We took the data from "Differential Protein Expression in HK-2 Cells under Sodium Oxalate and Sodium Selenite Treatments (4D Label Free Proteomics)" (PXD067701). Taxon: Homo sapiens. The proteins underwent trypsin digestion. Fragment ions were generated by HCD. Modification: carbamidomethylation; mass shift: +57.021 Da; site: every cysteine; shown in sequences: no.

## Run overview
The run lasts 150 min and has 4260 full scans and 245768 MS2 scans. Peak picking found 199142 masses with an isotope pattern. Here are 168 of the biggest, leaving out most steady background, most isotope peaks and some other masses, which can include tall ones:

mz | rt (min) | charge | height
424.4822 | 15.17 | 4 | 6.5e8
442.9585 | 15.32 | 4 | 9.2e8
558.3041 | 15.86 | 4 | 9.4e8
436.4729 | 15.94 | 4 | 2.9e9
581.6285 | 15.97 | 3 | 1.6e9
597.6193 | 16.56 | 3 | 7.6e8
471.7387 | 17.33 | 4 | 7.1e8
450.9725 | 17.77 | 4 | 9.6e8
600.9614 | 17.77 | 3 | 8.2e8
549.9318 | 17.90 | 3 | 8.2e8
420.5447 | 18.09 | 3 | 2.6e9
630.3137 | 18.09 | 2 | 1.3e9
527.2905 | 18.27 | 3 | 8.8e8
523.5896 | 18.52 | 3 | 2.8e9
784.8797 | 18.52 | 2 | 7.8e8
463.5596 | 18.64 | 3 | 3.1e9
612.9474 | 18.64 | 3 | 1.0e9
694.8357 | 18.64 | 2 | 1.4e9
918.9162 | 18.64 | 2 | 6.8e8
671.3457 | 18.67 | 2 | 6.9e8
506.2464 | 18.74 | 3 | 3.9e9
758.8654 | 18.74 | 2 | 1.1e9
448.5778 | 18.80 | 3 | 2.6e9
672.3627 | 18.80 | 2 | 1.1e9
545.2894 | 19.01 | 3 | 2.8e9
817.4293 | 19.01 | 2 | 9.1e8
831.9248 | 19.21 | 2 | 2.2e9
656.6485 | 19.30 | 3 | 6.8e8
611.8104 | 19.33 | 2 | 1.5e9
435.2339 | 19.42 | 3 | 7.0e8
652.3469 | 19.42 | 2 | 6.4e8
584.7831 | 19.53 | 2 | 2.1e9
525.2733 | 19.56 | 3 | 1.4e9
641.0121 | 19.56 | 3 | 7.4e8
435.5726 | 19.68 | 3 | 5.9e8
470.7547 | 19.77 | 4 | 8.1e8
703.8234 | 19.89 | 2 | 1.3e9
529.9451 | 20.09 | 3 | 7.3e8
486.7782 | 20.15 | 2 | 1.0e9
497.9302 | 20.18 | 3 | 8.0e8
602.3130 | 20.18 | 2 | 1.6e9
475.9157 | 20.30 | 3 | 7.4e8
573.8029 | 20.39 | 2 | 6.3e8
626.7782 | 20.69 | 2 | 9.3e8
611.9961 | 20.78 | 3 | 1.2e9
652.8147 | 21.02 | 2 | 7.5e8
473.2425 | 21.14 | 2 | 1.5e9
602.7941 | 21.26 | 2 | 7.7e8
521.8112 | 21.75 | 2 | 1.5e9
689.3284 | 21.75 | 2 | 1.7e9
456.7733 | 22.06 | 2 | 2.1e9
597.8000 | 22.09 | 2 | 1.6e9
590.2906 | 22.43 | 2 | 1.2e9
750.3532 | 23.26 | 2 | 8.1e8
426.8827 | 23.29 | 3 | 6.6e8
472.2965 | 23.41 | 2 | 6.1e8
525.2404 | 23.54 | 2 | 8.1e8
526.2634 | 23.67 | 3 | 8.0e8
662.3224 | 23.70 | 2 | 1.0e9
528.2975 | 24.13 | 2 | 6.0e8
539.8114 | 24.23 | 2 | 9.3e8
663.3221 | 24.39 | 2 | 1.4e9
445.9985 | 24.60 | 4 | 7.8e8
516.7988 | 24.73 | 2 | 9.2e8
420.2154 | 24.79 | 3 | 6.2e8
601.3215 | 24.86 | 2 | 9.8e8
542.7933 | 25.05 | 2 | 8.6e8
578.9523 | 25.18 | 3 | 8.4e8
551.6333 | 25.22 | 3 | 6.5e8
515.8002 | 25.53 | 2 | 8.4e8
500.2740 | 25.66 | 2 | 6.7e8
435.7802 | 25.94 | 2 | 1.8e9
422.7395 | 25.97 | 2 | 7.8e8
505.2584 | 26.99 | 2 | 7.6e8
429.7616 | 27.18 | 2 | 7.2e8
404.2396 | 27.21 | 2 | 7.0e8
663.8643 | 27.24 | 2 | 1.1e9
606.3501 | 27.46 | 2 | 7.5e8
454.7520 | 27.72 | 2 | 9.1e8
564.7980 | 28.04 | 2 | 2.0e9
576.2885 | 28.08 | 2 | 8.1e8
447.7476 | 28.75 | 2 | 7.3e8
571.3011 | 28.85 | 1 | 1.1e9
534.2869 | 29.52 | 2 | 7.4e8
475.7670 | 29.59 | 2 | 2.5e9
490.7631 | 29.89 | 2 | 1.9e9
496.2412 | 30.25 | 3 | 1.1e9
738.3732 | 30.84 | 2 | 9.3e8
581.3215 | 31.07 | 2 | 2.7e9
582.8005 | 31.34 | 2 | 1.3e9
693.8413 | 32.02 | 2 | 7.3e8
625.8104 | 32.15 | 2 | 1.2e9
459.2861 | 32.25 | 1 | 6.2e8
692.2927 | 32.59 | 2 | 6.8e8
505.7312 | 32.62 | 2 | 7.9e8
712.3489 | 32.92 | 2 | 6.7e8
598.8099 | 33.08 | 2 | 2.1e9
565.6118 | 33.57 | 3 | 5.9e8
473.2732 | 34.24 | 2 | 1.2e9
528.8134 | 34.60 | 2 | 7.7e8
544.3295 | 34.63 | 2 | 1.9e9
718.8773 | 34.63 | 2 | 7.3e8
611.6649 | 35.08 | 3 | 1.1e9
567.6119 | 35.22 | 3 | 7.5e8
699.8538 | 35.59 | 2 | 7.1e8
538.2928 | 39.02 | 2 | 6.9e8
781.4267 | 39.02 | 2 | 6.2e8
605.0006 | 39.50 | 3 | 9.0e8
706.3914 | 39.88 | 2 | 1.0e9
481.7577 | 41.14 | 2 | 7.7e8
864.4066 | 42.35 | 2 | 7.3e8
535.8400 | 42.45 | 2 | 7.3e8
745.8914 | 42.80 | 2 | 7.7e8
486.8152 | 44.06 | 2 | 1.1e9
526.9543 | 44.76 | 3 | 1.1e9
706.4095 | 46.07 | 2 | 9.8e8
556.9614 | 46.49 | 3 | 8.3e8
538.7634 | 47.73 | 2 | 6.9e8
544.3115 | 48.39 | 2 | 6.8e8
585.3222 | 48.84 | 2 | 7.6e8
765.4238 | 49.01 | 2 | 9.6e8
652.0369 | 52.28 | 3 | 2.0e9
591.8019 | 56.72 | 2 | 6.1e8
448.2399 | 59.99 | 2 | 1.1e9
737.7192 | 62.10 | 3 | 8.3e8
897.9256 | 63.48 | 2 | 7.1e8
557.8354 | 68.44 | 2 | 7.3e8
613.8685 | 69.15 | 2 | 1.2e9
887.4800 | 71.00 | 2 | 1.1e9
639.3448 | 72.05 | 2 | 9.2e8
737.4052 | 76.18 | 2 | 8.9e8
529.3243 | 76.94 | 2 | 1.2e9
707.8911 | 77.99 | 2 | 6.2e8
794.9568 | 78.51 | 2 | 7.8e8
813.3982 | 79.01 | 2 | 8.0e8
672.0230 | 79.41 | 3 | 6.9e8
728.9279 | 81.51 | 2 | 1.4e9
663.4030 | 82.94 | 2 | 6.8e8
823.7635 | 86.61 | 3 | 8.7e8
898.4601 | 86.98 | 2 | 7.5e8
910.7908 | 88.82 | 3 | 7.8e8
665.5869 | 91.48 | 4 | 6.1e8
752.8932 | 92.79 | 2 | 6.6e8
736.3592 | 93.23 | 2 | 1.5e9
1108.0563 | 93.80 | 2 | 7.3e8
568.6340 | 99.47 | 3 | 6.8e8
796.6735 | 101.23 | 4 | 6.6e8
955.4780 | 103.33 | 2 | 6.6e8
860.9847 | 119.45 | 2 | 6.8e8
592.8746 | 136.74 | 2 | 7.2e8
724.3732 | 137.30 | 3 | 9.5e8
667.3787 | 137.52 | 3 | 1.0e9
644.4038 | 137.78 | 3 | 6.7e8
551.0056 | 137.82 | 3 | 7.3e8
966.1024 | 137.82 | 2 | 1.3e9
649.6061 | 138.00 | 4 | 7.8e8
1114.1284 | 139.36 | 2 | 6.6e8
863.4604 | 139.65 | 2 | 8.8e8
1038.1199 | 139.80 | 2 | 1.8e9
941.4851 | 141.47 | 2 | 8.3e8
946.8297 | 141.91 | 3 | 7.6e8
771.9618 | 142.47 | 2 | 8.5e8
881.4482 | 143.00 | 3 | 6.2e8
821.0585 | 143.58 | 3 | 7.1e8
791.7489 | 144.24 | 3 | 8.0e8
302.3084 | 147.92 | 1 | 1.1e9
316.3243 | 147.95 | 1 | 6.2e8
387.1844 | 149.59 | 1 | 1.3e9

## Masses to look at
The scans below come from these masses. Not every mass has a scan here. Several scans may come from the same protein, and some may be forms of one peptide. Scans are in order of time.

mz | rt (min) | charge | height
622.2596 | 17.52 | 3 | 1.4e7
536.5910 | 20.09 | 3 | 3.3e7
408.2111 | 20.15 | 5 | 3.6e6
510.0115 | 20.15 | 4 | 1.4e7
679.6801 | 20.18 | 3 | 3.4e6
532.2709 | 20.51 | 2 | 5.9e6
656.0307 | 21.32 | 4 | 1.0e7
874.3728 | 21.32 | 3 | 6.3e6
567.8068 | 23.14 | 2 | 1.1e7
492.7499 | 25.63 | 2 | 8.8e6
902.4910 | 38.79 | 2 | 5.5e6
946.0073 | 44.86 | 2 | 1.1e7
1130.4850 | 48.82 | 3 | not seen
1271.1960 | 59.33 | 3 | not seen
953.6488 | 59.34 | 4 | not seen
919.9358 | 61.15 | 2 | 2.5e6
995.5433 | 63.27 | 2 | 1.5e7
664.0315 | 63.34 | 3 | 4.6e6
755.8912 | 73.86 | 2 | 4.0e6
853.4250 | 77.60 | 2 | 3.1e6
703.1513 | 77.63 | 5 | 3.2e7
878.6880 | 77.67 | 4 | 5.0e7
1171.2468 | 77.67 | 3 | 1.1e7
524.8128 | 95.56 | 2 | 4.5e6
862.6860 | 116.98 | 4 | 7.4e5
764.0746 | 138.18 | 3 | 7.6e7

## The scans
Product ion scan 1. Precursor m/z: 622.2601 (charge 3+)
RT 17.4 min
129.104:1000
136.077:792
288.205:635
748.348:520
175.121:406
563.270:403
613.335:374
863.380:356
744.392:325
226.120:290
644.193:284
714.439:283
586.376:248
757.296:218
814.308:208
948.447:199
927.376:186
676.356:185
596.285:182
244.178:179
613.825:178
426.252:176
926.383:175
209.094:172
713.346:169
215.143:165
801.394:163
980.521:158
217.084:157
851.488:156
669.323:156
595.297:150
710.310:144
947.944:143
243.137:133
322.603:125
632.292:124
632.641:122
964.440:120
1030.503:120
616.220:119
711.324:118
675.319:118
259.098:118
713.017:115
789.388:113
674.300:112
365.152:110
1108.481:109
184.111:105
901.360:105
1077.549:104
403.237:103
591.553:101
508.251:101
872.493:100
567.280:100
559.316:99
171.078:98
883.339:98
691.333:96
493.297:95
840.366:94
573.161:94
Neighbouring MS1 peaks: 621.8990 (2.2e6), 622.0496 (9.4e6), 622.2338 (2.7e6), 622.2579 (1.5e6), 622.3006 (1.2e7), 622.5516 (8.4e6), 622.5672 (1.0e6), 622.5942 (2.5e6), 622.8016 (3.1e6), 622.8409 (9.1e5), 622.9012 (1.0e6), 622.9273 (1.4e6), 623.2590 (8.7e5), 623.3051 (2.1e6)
Labelled peaks: y1 +R at 175.121 | y2 +I at 288.205 | y3 +D at 403.237 | y4 +C at 563.270 | y5 +Q at 691.333 | y6 +G at 748.348 | y7 +N[+0.9840] at 863.380 | y8 +T at 964.440 | y10 +GS at 1108.481 | b4 at 573.161 | b5 +A at 644.193 | b5++ at 322.603 | b7 +LG at 814.308 | y5-NH3 at 674.300 | b8-H2O at 883.339
Sequences that fit:
1. CDCHALGSTN[+0.9840]GQCDIR: 40%
2. something unlisted: 60%
Protein: Laminin subunit gamma-1 (LAMC1, P11047), if the peptide is right

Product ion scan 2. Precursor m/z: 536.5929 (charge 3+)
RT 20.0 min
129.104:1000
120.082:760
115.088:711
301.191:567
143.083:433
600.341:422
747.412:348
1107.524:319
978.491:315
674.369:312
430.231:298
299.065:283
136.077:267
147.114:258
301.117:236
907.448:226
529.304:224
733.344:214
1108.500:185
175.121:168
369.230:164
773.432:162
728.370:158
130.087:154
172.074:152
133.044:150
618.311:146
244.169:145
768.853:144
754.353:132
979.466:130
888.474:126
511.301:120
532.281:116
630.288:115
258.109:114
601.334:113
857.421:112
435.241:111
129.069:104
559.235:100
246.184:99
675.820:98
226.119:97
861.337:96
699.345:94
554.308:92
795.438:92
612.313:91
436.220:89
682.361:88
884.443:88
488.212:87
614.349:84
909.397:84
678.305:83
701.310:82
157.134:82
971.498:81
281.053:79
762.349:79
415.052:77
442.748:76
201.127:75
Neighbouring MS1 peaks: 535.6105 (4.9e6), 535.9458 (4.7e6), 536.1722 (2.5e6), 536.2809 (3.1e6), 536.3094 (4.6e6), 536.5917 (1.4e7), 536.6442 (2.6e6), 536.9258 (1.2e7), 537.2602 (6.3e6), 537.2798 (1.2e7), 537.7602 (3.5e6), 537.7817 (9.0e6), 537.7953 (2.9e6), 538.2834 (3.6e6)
Labelled peaks: y1 +K at 147.114 | y2 +P at 244.169 | y3 +G at 301.191 | y4 +E at 430.231 | y5 +V at 529.304 | y6 +A at 600.341 | y7 +F at 747.412 | y8 +C at 907.448 | y9 +A at 978.491 | y10 +E at 1107.524 | y11++ +K at 618.311 | y12++ +D at 675.820 | y13++ +D at 733.344 | y14++ +A at 768.853 | b2 +AA at 143.083 | b3 +D at 258.109 | b6 +DKE at 630.288 | b7 +A at 701.310 | b8 +C at 861.337 | y1-H2O at 129.104 | y1-NH3 at 130.087 | y5-H2O at 511.301 | a2 at 115.088 | Imm-F at 120.082 | Imm-C(cam) at 133.044
Sequences that fit:
1. AADDKEACFAVEGPK: 99%
Protein: Albumin (ALB, P02769, Bos taurus), a common contaminant

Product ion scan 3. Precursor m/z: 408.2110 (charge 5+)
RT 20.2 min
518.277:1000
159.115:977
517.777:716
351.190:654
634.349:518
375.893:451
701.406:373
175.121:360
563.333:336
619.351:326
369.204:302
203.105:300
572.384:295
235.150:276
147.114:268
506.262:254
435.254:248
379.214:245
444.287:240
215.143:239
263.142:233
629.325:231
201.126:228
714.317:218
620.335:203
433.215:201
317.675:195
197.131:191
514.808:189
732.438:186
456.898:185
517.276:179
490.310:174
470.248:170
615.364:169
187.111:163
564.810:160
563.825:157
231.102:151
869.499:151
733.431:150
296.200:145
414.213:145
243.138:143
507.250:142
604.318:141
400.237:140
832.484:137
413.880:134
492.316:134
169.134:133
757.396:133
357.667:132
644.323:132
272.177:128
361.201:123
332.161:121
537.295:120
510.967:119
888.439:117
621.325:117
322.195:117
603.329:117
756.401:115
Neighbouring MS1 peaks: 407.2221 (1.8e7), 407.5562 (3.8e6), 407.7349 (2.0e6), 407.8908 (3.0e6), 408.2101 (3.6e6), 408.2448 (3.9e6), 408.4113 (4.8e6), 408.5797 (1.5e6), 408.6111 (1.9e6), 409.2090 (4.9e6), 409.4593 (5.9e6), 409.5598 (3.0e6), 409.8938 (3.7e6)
Labelled peaks: y1 +R at 175.121 | y3 +GH at 369.204 | y4 +H at 506.262 | y5 +L at 619.351 | y6 +I at 732.438 | y7 +H at 869.499 | y7++ at 435.254 | y10++ +ECV at 629.325 | b2 +VY at 263.142 | b3-H2O at 332.161 | b4-H2O at 433.215 | a2 at 235.150
Sequences that fit:
1. VYSTVTEECVHILHGHR: 99%
Protein: WD repeat-containing protein 75 (WDR75, Q8IWA0)

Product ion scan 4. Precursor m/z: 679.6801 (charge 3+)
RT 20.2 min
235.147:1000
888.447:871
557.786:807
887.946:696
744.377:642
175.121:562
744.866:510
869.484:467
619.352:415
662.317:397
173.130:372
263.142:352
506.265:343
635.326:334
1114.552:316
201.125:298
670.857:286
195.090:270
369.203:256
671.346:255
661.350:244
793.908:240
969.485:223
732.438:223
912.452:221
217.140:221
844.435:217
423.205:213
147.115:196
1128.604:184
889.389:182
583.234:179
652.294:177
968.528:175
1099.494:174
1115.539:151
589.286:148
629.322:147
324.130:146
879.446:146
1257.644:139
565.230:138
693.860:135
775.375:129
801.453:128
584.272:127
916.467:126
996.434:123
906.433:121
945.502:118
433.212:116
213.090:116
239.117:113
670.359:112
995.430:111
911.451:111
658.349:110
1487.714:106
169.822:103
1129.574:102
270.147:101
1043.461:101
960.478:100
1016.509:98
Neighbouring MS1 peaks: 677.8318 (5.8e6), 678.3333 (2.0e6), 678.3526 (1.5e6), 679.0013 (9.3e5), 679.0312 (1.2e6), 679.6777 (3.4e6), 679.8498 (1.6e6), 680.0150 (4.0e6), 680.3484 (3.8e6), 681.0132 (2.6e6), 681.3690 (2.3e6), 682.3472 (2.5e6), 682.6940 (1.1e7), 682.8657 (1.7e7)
Same neutral mass as scan 3, at another charge and at about the same time. Shared peaks include that scan's b2, y1, y3, y4, y5, y6, y7 and y10++.
Labelled peaks: y1 +R at 175.121 | y3 +GH at 369.203 | y4 +H at 506.265 | y5 +L at 619.352 | y6 +I at 732.438 | y7 +H at 869.484 | y9 +CV at 1128.604 | y10 +E at 1257.644 | y10++ at 629.322 | y11++ +E at 693.860 | y12 +T at 1487.714 | y12++ at 744.377 | y13++ +V at 793.908 | y14++ +T at 844.435 | y15++ +S at 887.946 | y16++ +Y at 969.485 | b2 +VY at 263.142 | y15-NH3++ at 879.446 | y16-H2O++ at 960.478 | b4-H2O at 433.212 | a2 at 235.147 | int(TV-CO) at 173.130 | int(HG) at 195.090 | int(TV) at 201.125 | y15++ 13C at 888.447
Sequences that fit:
1. VYSTVTEECVHILHGHR: 99%
Protein: WD repeat-containing protein 75 (WDR75, Q8IWA0)

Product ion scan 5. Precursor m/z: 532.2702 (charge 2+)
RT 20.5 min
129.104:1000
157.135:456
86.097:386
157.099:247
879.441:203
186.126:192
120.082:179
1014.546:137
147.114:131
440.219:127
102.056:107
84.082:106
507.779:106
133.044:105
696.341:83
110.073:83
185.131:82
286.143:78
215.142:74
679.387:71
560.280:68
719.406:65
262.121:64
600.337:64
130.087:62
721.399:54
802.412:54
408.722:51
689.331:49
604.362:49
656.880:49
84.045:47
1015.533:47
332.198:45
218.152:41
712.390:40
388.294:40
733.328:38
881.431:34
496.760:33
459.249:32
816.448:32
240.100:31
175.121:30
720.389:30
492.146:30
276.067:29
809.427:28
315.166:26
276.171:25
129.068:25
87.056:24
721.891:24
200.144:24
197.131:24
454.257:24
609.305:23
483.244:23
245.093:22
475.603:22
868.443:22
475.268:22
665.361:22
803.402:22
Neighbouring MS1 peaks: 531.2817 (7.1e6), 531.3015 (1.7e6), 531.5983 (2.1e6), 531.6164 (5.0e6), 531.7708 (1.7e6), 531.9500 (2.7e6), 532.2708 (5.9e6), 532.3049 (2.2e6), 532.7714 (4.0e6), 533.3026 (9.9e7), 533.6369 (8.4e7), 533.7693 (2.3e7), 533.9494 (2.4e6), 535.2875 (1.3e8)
Labelled peaks: y1 +R at 175.121 | y5 at 560.280 | y6 +E at 689.331 | y7 +L at 802.412 | b2 +FN at 262.121 | b2-NH3 at 245.093 | Imm-E-H2O at 84.045 | Imm-L/I at 86.097 | Imm-N at 87.056 | Imm-E at 102.056 | Imm-F at 120.082
Sequences that fit:
1. FNLESSNPR: 50%
2. something unlisted: 50%
Protein: Laminin subunit gamma-1 (LAMC1, P11047), if the peptide is right

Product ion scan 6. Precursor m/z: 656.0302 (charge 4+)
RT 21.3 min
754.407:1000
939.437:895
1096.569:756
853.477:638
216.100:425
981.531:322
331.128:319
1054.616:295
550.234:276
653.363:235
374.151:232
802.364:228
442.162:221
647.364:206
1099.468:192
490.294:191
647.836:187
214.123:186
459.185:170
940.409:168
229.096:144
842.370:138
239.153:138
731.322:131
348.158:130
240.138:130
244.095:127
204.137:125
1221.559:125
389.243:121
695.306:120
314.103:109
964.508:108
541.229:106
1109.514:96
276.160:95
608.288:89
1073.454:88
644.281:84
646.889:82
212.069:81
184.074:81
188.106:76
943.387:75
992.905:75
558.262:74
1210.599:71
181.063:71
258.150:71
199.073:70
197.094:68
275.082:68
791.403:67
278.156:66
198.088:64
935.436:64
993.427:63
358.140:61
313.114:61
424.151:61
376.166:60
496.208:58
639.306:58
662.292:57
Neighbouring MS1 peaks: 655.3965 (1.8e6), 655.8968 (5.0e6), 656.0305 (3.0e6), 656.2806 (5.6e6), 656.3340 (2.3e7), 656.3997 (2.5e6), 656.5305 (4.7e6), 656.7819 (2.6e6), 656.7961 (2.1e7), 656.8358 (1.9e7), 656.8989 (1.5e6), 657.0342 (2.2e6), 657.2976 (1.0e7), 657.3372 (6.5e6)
Labelled peaks: y2 +GK at 204.137 | y6 at 644.281 | y7 +S at 731.322 | y8 +A at 802.364 | y17++ at 943.387 | y18++ +V at 992.905 | y18+++ at 662.292 | b2 +NN at 229.096 | b3 +F at 376.166 | b2-NH3 at 212.069
Sequences that fit:
1. NNFTCVACHPTEDCIASGHMDGK: 90%
Protein: WD repeat-containing protein 75 (WDR75, Q8IWA0)

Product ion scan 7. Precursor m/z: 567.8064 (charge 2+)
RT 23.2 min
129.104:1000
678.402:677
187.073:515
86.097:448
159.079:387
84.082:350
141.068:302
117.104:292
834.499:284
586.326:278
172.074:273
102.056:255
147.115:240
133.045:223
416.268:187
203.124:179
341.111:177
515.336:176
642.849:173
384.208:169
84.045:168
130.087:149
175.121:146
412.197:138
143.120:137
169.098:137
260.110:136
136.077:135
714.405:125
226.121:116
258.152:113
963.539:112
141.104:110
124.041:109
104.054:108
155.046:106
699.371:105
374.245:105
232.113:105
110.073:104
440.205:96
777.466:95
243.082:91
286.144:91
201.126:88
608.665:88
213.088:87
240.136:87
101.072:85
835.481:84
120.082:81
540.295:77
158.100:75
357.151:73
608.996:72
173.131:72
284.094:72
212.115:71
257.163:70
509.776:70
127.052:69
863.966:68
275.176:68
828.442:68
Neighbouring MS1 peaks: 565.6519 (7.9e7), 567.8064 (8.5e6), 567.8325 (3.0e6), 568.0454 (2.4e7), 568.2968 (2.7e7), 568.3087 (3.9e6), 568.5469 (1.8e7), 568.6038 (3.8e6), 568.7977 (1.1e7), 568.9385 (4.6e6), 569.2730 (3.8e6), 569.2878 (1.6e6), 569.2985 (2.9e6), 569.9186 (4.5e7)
Labelled peaks: y1 +R at 175.121 | y4 +AAV at 416.268 | y5 +V at 515.336 | y6 +Y at 678.402 | y7 +V at 777.466 | y8 +G at 834.499 | y9 +E at 963.539 | b2 +GN at 172.074 | y2-NH3 at 257.163 | b2-NH3 at 155.046 | b3-NH3 at 284.094 | b4-NH3 at 341.111 | int(EGV) at 286.144 | Imm-E-H2O at 84.045 | Imm-E at 102.056 | Imm-Y at 136.077
Sequences that fit:
1. GNEGVYVAAVR: 99%
Protein: WD repeat-containing protein 75 (WDR75, Q8IWA0)

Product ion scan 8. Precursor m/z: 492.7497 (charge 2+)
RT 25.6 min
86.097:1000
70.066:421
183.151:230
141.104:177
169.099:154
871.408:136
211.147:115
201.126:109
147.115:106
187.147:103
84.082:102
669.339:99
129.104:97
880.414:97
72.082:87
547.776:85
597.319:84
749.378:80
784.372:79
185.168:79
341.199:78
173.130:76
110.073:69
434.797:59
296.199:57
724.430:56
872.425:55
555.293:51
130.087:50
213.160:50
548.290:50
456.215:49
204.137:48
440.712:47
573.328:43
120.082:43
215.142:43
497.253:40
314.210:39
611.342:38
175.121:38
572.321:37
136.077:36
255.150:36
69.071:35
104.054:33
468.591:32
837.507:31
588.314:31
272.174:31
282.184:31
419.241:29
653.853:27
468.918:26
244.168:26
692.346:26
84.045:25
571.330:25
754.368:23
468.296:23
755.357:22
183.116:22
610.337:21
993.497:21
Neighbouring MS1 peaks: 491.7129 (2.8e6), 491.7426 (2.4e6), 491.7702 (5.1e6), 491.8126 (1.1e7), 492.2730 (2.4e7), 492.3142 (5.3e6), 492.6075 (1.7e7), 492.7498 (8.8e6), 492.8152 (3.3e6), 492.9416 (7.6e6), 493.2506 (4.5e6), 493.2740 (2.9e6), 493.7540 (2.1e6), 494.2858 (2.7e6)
Labelled peaks: y1 +R at 175.121 | y2 +P at 272.174 | y3 +F at 419.241 | y5 +SY at 669.339 | y6 +D at 784.372 | y7 +S at 871.408 | b2 +IS at 201.126 | y2-NH3 at 255.150 | b2-H2O at 183.116 | a2 at 173.130 | Imm-P at 70.066 | Imm-L/I at 86.097 | Imm-F at 120.082 | Imm-Y at 136.077
Sequences that fit:
1. ISDSYFPR: 80%
2. something unlisted: 20%
Protein: Laminin subunit gamma-1 (LAMC1, P11047), if the peptide is right

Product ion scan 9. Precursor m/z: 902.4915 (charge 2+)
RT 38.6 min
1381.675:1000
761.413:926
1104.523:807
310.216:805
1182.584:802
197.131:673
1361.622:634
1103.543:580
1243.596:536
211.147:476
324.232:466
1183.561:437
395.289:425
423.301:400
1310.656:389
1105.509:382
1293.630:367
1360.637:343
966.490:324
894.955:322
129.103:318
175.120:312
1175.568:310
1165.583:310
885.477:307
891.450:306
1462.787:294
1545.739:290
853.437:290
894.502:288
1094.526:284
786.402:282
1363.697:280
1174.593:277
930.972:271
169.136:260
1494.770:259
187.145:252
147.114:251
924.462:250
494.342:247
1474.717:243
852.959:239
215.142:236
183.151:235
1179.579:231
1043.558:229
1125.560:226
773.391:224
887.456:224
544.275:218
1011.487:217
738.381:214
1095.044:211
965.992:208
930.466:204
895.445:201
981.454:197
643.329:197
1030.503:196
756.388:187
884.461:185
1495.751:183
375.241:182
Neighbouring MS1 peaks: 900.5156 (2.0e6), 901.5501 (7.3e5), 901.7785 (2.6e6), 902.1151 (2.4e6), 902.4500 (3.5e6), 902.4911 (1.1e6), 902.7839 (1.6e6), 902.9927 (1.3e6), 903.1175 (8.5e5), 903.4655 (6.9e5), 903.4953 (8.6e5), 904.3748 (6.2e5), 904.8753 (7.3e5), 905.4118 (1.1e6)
Labelled peaks: y1 +K at 147.114 | y7 at 761.413 | y8 +Y at 924.462 | y9 +S at 1011.487 | y10 +N at 1125.560 | y11 +G at 1182.584 | y12 +Q at 1310.656 | y13 +A at 1381.675 | y14 +I at 1494.770 | y16++ +PL at 852.959 | b2 +VP at 197.131 | b3 +L at 310.216 | b4 +I at 423.301 | b5 +A at 494.342 | b10 at 1043.558 | y1-H2O at 129.103 | y12-NH3 at 1293.630 | a2 at 169.136 | int(PLI) at 324.232
Sequences that fit:
1. VPLIAQGNSYPSETTVK: 99%
Protein: Laminin subunit gamma-1 (LAMC1, P11047)

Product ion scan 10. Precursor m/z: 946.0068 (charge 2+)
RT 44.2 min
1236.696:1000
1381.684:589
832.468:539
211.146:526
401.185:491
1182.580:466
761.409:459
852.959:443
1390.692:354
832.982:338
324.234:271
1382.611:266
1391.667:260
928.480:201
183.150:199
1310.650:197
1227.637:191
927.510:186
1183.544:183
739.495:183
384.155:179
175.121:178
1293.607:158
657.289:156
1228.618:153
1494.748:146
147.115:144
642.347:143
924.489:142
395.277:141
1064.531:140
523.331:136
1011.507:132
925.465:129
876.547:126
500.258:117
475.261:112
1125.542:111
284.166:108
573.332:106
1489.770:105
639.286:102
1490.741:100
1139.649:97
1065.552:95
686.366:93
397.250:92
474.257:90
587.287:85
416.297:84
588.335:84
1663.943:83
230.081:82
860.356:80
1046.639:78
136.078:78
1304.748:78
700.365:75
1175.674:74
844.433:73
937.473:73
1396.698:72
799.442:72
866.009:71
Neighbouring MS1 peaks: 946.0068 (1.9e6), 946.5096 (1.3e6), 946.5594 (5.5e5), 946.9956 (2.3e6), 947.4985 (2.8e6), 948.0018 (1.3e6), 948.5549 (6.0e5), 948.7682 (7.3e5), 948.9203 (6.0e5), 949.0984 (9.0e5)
Relative to scan 9, this peptide measures about 87.03 Da heavier. Shared peaks include scan 9's y7, y9, y10, y11, y12, y13, y14 and y16++. Moved by the same mass: that scan's b2 to 284.166 (b3 here), b3 to 397.250 (b4 here).
Labelled peaks: y1 +K at 147.115 | y7 at 761.409 | y8 +Y at 924.489 | y9 +S at 1011.507 | y10 +N at 1125.542 | y11 +G at 1182.580 | y12 +Q at 1310.650 | y13 +A at 1381.684 | y14 +I at 1494.748 | y16++ +PL at 852.959 | b3 +SVP at 284.166 | b4 +L at 397.250 | b12 at 1227.637 | y12-NH3 at 1293.607 | y16-NH3++ at 844.433 | p-NH3++ at 937.473 | int(PLI) at 324.234 | int(PLIAQ) at 523.331 | Imm-Y at 136.078
Sequences that fit:
1. SVPLIAQGNSYPSETTVK: 99%
Protein: Laminin subunit gamma-1 (LAMC1, P11047)

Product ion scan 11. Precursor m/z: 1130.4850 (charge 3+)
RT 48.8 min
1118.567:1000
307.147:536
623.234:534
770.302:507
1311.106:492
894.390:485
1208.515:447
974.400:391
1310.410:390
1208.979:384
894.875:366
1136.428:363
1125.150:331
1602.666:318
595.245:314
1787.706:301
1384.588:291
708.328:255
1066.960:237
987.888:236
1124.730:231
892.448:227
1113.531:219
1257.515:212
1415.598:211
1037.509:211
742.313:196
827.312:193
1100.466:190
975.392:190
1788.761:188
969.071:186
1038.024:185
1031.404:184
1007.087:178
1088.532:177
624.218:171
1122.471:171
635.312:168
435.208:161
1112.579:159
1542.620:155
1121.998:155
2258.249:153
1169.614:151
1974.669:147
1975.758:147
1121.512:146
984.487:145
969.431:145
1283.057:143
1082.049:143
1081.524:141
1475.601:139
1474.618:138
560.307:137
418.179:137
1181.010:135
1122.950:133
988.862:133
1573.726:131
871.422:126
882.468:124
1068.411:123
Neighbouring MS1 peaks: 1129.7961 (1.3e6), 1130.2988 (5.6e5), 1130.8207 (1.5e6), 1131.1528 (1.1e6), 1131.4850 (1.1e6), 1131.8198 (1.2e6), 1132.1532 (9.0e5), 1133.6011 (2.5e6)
Labelled peaks: y2 +CK at 307.147 | y3 +Q at 435.208 | y5 +SL at 635.312 | y8 +GSL at 892.448 | y10 +PE at 1118.567 | y12++ +CH at 708.328 | y15++ +PCD at 894.390 | y18++ +GCK at 1066.960 | y21++ +GPE at 1208.515 | b5 at 623.234 | b6 +F at 770.302 | b7 +G at 827.312 | b8 +F at 974.400 | b9 +G at 1031.404 | b11 +PE at 1257.515 | b14 +GCK at 1602.666 | b17++ +PCD at 987.888 | b19++ +CH at 1136.428 | y3-NH3 at 418.179 | y19-H2O++ at 1122.471 | y19-NH3++ at 1122.950
Sequences that fit:
1. CEVN[-17.0265]HFGFGPEGCKPCDCHPEGSLSLQCK: 35%
2. something unlisted: 65%
Protein: Laminin subunit gamma-1 (LAMC1, P11047), if the peptide is right

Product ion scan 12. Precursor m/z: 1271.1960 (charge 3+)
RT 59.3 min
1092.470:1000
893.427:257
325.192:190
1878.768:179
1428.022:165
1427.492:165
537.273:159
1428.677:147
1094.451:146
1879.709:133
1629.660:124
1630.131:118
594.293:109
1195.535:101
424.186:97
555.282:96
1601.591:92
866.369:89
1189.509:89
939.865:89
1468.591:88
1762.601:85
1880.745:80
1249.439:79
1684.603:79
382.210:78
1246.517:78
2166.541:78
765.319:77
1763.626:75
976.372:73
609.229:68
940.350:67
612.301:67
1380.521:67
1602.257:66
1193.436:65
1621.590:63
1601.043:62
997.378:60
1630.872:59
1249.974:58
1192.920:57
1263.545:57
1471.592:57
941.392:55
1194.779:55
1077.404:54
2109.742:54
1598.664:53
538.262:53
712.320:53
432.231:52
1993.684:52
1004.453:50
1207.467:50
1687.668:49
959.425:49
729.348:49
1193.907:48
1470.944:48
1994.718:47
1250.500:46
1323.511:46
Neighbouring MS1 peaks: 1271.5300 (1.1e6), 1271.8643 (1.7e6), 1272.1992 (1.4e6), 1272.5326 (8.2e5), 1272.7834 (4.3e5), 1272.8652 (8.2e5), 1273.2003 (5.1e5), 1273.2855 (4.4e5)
Labelled peaks: y4 at 609.229 | y6 +GV at 765.319 | y7 +T at 866.369 | y9 +PE at 1092.470 | y10 +D at 1207.467 | y12 +TC at 1468.591 | y16++ at 939.865 | b5 at 555.282 | b6 +G at 612.301 | b13 at 1428.677 | b4-H2O at 424.186 | b5-H2O at 537.273 | b5-NH3 at 538.262 | b6-H2O at 594.293 | int(PNL) at 325.192 | int(PNLG) at 382.210
Sequences that fit:
1. ETPNLGPYSPCVLCACNGHSETCDPETGVCNCR: 90%
Protein: Laminin subunit gamma-1 (LAMC1, P11047)

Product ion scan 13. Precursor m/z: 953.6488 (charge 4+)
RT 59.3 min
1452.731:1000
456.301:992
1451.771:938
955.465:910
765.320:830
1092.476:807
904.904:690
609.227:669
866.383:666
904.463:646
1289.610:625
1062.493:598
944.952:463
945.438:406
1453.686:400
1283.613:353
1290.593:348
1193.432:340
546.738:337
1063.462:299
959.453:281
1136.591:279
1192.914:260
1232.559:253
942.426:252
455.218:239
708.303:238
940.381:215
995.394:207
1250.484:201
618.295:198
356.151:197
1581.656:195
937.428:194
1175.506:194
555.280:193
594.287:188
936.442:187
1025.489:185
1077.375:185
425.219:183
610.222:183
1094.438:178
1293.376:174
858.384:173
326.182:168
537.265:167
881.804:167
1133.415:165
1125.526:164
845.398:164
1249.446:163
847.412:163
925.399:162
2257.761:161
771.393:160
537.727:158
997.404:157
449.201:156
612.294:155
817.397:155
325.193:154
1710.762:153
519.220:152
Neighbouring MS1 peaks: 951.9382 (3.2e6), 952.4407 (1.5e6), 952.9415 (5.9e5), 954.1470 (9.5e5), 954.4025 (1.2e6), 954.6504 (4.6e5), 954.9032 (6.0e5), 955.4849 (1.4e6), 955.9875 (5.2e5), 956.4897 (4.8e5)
Same neutral mass as scan 12, in a different charge state and at about the same time. Shared peaks include that scan's b5, b6, y4, y6, y7 and y9.
Labelled peaks: y3 +NCR at 449.201 | y4 +C at 609.227 | y5 +V at 708.303 | y6 +G at 765.320 | y7 +T at 866.383 | y8 +E at 995.394 | y9 +P at 1092.476 | y9++ at 546.738 | b5 at 555.280 | b6 +G at 612.294 | b9 +PYS at 959.453 | y9-H2O++ at 537.727 | b5-H2O at 537.265 | b6-H2O at 594.287 | b9-NH3 at 942.426
Sequences that fit:
1. ETPNLGPYSPCVLCACNGHSETCDPETGVCNCR: 90%
Protein: Laminin subunit gamma-1 (LAMC1, P11047)

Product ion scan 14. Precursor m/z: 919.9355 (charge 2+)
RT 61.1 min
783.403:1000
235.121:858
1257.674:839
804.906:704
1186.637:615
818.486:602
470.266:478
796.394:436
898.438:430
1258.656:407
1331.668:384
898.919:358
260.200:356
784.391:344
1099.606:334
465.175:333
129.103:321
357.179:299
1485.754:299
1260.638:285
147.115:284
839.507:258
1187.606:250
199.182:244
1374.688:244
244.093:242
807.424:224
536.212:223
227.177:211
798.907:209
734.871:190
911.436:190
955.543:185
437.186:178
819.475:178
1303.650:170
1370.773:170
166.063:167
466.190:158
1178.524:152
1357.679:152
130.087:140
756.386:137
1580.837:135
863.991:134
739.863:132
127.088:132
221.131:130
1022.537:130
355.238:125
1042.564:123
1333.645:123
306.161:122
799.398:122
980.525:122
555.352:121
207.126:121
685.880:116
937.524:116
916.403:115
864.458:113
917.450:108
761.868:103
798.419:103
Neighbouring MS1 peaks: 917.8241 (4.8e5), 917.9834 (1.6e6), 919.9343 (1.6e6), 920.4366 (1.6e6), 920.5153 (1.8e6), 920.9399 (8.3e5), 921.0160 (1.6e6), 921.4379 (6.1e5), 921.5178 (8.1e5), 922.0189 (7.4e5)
Labelled peaks: y1 +K at 147.115 | y2 +L at 260.200 | y10 at 1303.650 | y11 +A at 1374.688 | y12++ +H at 756.386 | y13++ +P at 804.906 | b4 at 465.175 | b5 +A at 536.212 | y1-H2O at 129.103 | y1-NH3 at 130.087 | y11-NH3 at 1357.679 | y13-NH3++ at 796.394 | a4 at 437.186 | p-NH3++ at 911.436
Sequences that fit:
1. DDPHACYSTVFDK[+43.0058]LK: 25%
2. something unlisted: 75%
Protein: Albumin (ALB, P02769, Bos taurus), a common contaminant, if the peptide is right

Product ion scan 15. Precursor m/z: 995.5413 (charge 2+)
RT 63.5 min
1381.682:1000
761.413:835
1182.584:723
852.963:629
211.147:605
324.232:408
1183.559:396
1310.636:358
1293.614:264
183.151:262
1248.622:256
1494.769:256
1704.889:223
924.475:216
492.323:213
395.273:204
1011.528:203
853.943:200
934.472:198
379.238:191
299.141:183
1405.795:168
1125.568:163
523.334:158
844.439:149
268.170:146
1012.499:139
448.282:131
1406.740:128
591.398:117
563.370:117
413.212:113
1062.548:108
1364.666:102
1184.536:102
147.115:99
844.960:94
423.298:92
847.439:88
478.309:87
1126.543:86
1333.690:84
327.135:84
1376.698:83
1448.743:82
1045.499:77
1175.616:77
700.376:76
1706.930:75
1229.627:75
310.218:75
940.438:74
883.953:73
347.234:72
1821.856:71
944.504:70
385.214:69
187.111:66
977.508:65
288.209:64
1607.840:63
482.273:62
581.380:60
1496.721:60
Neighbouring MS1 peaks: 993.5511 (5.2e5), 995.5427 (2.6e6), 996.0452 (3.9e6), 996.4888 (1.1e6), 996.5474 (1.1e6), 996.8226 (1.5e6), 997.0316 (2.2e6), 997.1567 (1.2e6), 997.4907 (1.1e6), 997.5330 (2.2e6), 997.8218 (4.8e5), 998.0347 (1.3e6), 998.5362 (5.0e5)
Compared with scan 10, the neutral mass is about 99.07 Da heavier. Recurring here: that scan's y7, y8, y9, y11, y12, y13, y14 and y16++.
Labelled peaks: y1 +K at 147.115 | y3 +TV at 347.234 | y4 +T at 448.282 | y7 +PSE at 761.413 | y8 +Y at 924.475 | y9 +S at 1011.528 | y10 +N at 1125.568 | y11 +G at 1182.584 | y12 +Q at 1310.636 | y13 +A at 1381.682 | y14 +I at 1494.769 | y15 +L at 1607.840 | y16 +P at 1704.889 | y16++ at 852.963 | b2 +VS at 187.111 | y12-NH3 at 1293.614 | y13-NH3 at 1364.666 | y16-NH3++ at 844.439 | b3-H2O at 268.170 | b5-H2O at 478.309 | b6-H2O at 591.398 | int(PL-CO) at 183.151 | int(PL) at 211.147 | int(VPL) at 310.218 | int(PLI) at 324.232 | int(PLIA) at 395.273 | int(PLIAQ) at 523.334
Sequences that fit:
1. VSVPLIAQGNSYPSETTVK: 99%
Protein: Laminin subunit gamma-1 (LAMC1, P11047)

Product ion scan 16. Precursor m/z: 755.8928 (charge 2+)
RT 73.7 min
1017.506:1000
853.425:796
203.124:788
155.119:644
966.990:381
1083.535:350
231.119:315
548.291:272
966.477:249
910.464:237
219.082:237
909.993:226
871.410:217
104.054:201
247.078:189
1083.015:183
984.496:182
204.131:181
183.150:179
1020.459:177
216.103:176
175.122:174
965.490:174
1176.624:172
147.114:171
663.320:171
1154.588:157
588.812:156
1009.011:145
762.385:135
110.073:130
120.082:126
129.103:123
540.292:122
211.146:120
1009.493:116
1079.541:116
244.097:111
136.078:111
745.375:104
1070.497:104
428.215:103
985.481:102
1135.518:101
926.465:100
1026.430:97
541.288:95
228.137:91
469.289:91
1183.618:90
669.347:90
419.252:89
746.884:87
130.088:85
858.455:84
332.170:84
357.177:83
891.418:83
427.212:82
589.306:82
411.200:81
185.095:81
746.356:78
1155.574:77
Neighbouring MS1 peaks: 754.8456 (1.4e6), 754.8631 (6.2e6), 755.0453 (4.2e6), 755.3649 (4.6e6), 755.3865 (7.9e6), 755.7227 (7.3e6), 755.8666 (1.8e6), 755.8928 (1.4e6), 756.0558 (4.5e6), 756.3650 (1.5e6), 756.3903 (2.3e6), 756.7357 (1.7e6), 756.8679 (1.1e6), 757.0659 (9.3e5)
Labelled peaks: y1 +R at 175.122 | y3 +FP at 419.252 | y5 +SY at 669.347 | y7 +SD at 871.410 | y8 +I at 984.496 | y10 +AV at 1154.588 | b2 +QD at 244.097 | b3 +I at 357.177 | b4 +A at 428.215 | y8-H2O at 966.477 | b4-NH3 at 411.200 | a2 at 216.103 | p-H2O++ at 746.884 | Imm-F at 120.082 | Imm-Y at 136.078
Sequences that fit:
1. QDIAVISDSYFPR: 99%
Protein: Laminin subunit gamma-1 (LAMC1, P11047)

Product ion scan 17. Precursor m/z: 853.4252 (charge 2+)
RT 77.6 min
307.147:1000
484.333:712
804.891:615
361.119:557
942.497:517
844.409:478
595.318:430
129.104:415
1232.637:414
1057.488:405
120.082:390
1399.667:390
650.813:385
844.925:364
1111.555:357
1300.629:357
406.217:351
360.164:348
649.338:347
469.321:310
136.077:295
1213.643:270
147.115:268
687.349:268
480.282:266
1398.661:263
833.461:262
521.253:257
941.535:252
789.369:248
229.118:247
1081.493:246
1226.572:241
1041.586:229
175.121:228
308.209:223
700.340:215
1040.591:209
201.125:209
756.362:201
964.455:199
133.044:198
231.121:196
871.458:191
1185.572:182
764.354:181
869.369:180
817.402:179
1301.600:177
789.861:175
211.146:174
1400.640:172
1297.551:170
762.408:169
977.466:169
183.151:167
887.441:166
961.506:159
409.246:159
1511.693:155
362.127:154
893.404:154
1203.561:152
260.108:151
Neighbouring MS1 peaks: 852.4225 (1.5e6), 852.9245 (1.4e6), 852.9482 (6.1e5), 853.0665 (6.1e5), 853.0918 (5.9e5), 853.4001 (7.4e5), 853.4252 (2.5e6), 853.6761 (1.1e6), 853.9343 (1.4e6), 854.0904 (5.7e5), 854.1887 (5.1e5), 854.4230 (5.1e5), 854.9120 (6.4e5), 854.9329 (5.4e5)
Labelled peaks: y1 +K at 147.115 | y2 +C at 307.147 | y3 +V at 406.217 | y5 +KD at 649.338 | y6 +D at 764.354 | y7 +E at 893.404 | y8 +A at 964.455 | y11 +ADF at 1297.551 | y13 +LT at 1511.693 | y13++ at 756.362 | y14++ +P at 804.891 | b4 at 409.246 | b5 +A at 480.282 | b6 +D at 595.318 | b10 at 1057.488 | b11 +K at 1185.572 | b12 +D at 1300.629 | b12++ at 650.813 | b13 +V at 1399.667 | b13++ at 700.340 | y1-H2O at 129.104 | p-H2O++ at 844.409 | int(PL-CO) at 183.151 | int(PL) at 211.146 | int(VC) at 260.108 | Imm-F at 120.082 | Imm-C(cam) at 133.044
Sequences that fit:
1. PPLTADFAEDKDVCK: 90%
Protein: Albumin (ALB, P02769, Bos taurus), a common contaminant

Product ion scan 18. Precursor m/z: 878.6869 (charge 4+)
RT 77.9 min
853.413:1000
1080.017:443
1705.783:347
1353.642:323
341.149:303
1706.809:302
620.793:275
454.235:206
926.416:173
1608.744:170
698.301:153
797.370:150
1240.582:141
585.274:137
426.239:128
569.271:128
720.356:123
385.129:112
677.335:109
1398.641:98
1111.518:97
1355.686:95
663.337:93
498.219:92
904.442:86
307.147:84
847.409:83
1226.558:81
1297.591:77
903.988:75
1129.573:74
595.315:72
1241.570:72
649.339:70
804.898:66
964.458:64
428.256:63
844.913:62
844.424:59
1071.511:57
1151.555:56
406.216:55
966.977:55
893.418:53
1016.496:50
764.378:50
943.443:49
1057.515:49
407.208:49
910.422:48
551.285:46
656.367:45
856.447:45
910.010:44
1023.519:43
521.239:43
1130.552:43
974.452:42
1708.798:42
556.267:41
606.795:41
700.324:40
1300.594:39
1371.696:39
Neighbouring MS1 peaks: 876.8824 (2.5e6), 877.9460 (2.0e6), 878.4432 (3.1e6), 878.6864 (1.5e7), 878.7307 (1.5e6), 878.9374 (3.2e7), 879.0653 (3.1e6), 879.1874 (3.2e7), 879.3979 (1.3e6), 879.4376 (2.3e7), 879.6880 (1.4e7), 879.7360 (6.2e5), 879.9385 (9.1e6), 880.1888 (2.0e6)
Relative to scan 17, the neutral mass is about 1805.88 Da heavier. Recurring here: scan 17's y2, y3, y5, y7, y8 and y14++.
Labelled peaks: y2 +CK at 307.147 | y3 +V at 406.216 | y4 +D at 521.239 | y5 +K at 649.339 | y6 +D at 764.378 | y7 +E at 893.418 | y8 +A at 964.458 | y9 +F at 1111.518 | y9++ at 556.267 | y10 +D at 1226.558 | y11 +A at 1297.591 | y12 +T at 1398.641 | y14 +PL at 1608.744 | y14++ at 804.898 | y15++ +P at 853.413 | y15+++ at 569.271 | y17++ +NL at 966.977 | y19++ +PE at 1080.017 | y19+++ at 720.356 | b3 +SHC at 385.129 | b4 +I at 498.219 | b6 +AE at 698.301 | b7 +V at 797.370 | b8 +E at 926.416 | b10++ +KD at 585.274 | b11 +A at 1240.582 | b11++ at 620.793 | b12 +I at 1353.642 | b12++ at 677.335 | b15++ +PEN at 847.409 | y15-H2O++ at 844.424 | y15-NH3++ at 844.913 | y19-NH3++ at 1071.511 | int(PEN) at 341.149 | int(KDAI) at 428.256 | int(IPEN) at 454.235 | int(PENLP) at 551.285 | int(PPLTAD) at 595.315
Sequences that fit:
1. SHCIAEVEKDAIPENLPPLTADFAEDKDVCK: 99%
Protein: Albumin (ALB, P02769, Bos taurus), a common contaminant

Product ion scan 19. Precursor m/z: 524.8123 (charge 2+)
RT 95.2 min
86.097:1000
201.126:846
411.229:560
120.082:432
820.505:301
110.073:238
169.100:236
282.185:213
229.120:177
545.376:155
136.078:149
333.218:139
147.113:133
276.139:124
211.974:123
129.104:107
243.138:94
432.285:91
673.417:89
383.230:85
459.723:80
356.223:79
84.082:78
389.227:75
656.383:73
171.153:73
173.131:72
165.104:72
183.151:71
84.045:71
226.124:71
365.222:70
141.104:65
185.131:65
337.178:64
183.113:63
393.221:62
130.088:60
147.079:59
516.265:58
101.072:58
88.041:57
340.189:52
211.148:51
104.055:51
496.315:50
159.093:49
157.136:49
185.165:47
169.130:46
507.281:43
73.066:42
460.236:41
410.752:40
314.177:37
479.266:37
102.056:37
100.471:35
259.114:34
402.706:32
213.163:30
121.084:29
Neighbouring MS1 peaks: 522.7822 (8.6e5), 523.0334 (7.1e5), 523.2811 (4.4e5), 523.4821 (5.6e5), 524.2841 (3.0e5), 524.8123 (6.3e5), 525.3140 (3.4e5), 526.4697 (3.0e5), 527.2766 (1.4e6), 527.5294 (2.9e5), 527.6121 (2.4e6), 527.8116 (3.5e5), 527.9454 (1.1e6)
Labelled peaks: y1 +K at 147.113 | y3 +SV at 333.218 | y4 +V at 432.285 | y5 +L at 545.376 | y6 +Q at 673.417 | y7 +F at 820.505 | y7++ at 410.752 | b2 +DI at 229.120 | y1-H2O at 129.104 | y1-NH3 at 130.088 | a1 at 88.041 | a2 at 201.126 | int(LV-CO) at 185.165 | int(LV) at 213.163 | int(FQ) at 276.139 | Imm-Q-NH3 at 84.045 | Imm-K-NH3 at 84.082 | Imm-L/I at 86.097 | Imm-Q at 101.072 | Imm-F at 120.082 | Imm-F 13C at 121.084
Sequences that fit:
1. DIFQLVSVK: 99%
Protein: WD repeat-containing protein 75 (WDR75, Q8IWA0)

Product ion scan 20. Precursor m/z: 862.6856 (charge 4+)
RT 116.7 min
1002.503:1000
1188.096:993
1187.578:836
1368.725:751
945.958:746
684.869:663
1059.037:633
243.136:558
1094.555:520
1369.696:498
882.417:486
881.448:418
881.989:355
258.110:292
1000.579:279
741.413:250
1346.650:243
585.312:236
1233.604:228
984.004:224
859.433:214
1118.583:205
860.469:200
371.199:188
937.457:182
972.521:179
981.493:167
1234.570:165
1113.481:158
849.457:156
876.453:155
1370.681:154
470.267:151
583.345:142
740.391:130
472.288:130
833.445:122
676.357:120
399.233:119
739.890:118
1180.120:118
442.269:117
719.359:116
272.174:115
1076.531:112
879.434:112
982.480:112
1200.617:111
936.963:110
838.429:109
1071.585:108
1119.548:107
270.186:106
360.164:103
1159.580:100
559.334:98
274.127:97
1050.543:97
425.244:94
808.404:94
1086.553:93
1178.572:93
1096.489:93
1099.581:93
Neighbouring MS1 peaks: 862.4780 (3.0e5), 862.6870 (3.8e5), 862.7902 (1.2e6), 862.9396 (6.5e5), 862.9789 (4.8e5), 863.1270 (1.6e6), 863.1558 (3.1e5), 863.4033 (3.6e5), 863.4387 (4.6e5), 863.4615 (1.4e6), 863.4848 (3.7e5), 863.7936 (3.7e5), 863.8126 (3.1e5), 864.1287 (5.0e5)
Labelled peaks: y2 +PR at 272.174 | y7 at 860.469 | y13++ at 739.890 | y16++ +SSV at 876.453 | y18++ +SQ at 984.004 | b3 +VME at 360.164 | y13++ 13C at 740.391
Sequences that fit:
1. VMEPDPNSENIAAISQSSVGSDLFVFKPSEPR: 60%
2. something unlisted: 40%
Protein: WD repeat-containing protein 75 (WDR75, Q8IWA0), if the peptide is right

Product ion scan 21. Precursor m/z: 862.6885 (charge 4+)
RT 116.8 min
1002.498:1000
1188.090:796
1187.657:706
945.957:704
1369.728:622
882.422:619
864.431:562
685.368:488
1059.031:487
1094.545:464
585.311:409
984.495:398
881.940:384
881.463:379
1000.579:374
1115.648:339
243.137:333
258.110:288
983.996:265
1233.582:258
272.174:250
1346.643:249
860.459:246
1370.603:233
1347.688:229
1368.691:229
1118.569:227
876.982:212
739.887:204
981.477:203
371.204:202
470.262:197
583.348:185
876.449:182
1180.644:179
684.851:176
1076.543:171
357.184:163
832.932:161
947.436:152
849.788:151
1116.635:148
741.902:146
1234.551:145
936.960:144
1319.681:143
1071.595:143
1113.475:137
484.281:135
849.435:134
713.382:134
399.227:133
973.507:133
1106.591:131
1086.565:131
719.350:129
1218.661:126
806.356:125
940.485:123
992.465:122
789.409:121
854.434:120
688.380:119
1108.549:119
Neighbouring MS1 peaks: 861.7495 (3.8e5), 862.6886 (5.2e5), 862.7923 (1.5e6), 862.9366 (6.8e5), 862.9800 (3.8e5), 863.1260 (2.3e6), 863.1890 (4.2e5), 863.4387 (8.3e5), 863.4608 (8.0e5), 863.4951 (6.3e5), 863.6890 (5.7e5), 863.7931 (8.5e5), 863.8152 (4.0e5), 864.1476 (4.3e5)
Labelled peaks: y2 +PR at 272.174 | y6 at 713.382 | y7 +F at 860.459 | y9 +FV at 1106.591 | y13++ at 739.887 | y14++ +V at 789.409 | y15++ +S at 832.932 | y16++ +S at 876.449 | y17++ +Q at 940.485 | y18++ +S at 983.996 | y18++ 13C at 984.495
Sequences that fit:
1. VMEPDPNSENIAAISQSSVGSDLFVFKPSEPR: 90%
Protein: WD repeat-containing protein 75 (WDR75, Q8IWA0)

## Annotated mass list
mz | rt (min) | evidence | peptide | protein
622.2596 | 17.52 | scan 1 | CDCHALGSTN[+0.9840]GQCDIR (only a guess) | LAMC1, if the peptide is right
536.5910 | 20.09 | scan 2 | AADDKEACFAVEGPK | ALB of Bos taurus, a contaminant
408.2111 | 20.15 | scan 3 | VYSTVTEECVHILHGHR | WDR75
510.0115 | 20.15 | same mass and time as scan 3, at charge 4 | VYSTVTEECVHILHGHR | WDR75
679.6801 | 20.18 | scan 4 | VYSTVTEECVHILHGHR | WDR75
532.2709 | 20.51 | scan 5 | FNLESSNPR (uncertain) | LAMC1, if the peptide is right
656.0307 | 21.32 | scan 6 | NNFTCVACHPTEDCIASGHMDGK | WDR75
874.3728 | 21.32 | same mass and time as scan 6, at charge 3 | NNFTCVACHPTEDCIASGHMDGK | WDR75
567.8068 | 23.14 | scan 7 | GNEGVYVAAVR | WDR75
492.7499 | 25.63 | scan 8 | ISDSYFPR (uncertain) | LAMC1, if the peptide is right
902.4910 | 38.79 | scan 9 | VPLIAQGNSYPSETTVK | LAMC1
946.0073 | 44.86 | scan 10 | SVPLIAQGNSYPSETTVK | LAMC1
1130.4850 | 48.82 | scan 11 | CEVN[-17.0265]HFGFGPEGCKPCDCHPEGSLSLQCK (only a guess) | LAMC1, if the peptide is right
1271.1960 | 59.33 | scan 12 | ETPNLGPYSPCVLCACNGHSETCDPETGVCNCR | LAMC1
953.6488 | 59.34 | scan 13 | ETPNLGPYSPCVLCACNGHSETCDPETGVCNCR | LAMC1
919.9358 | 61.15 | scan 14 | DDPHACYSTVFDK[+43.0058]LK (only a guess) | ALB of Bos taurus, a contaminant, if the peptide is right
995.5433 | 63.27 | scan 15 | VSVPLIAQGNSYPSETTVK | LAMC1
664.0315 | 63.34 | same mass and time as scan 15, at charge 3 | VSVPLIAQGNSYPSETTVK | LAMC1
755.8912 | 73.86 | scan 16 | QDIAVISDSYFPR | LAMC1
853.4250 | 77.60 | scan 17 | PPLTADFAEDKDVCK | ALB of Bos taurus, a contaminant
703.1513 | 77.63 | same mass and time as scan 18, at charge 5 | SHCIAEVEKDAIPENLPPLTADFAEDKDVCK | ALB of Bos taurus, a contaminant
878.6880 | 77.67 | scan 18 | SHCIAEVEKDAIPENLPPLTADFAEDKDVCK | ALB of Bos taurus, a contaminant
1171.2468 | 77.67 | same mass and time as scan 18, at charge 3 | SHCIAEVEKDAIPENLPPLTADFAEDKDVCK | ALB of Bos taurus, a contaminant
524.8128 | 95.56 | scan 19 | DIFQLVSVK | WDR75
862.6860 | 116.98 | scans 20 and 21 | VMEPDPNSENIAAISQSSVGSDLFVFKPSEPR | WDR75
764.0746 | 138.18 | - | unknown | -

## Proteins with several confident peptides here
- Scans 2, 17 and 18: 3 peptides of Albumin (ALB, P02769, Bos taurus), a common contaminant. These scans cover residues 310-340 and 583-597 of its 607 residues. Scan 14 may belong here too.
- Scans 3, 4, 6, 7, 19 and 21: 5 peptides of WD repeat-containing protein 75 (WDR75, Q8IWA0). These scans cover residues 41-57, 125-133, 164-174, 204-226 and 585-616 of its 830 residues. Scan 20 may belong here too.
- Scans 9, 10, 12, 13, 15 and 16: 5 peptides of Laminin subunit gamma-1 (LAMC1, P11047). These scans cover residues 545-557, 604-622 and 711-743 of its 1609 residues. Scans 1, 5, 8 and 11 may belong here too.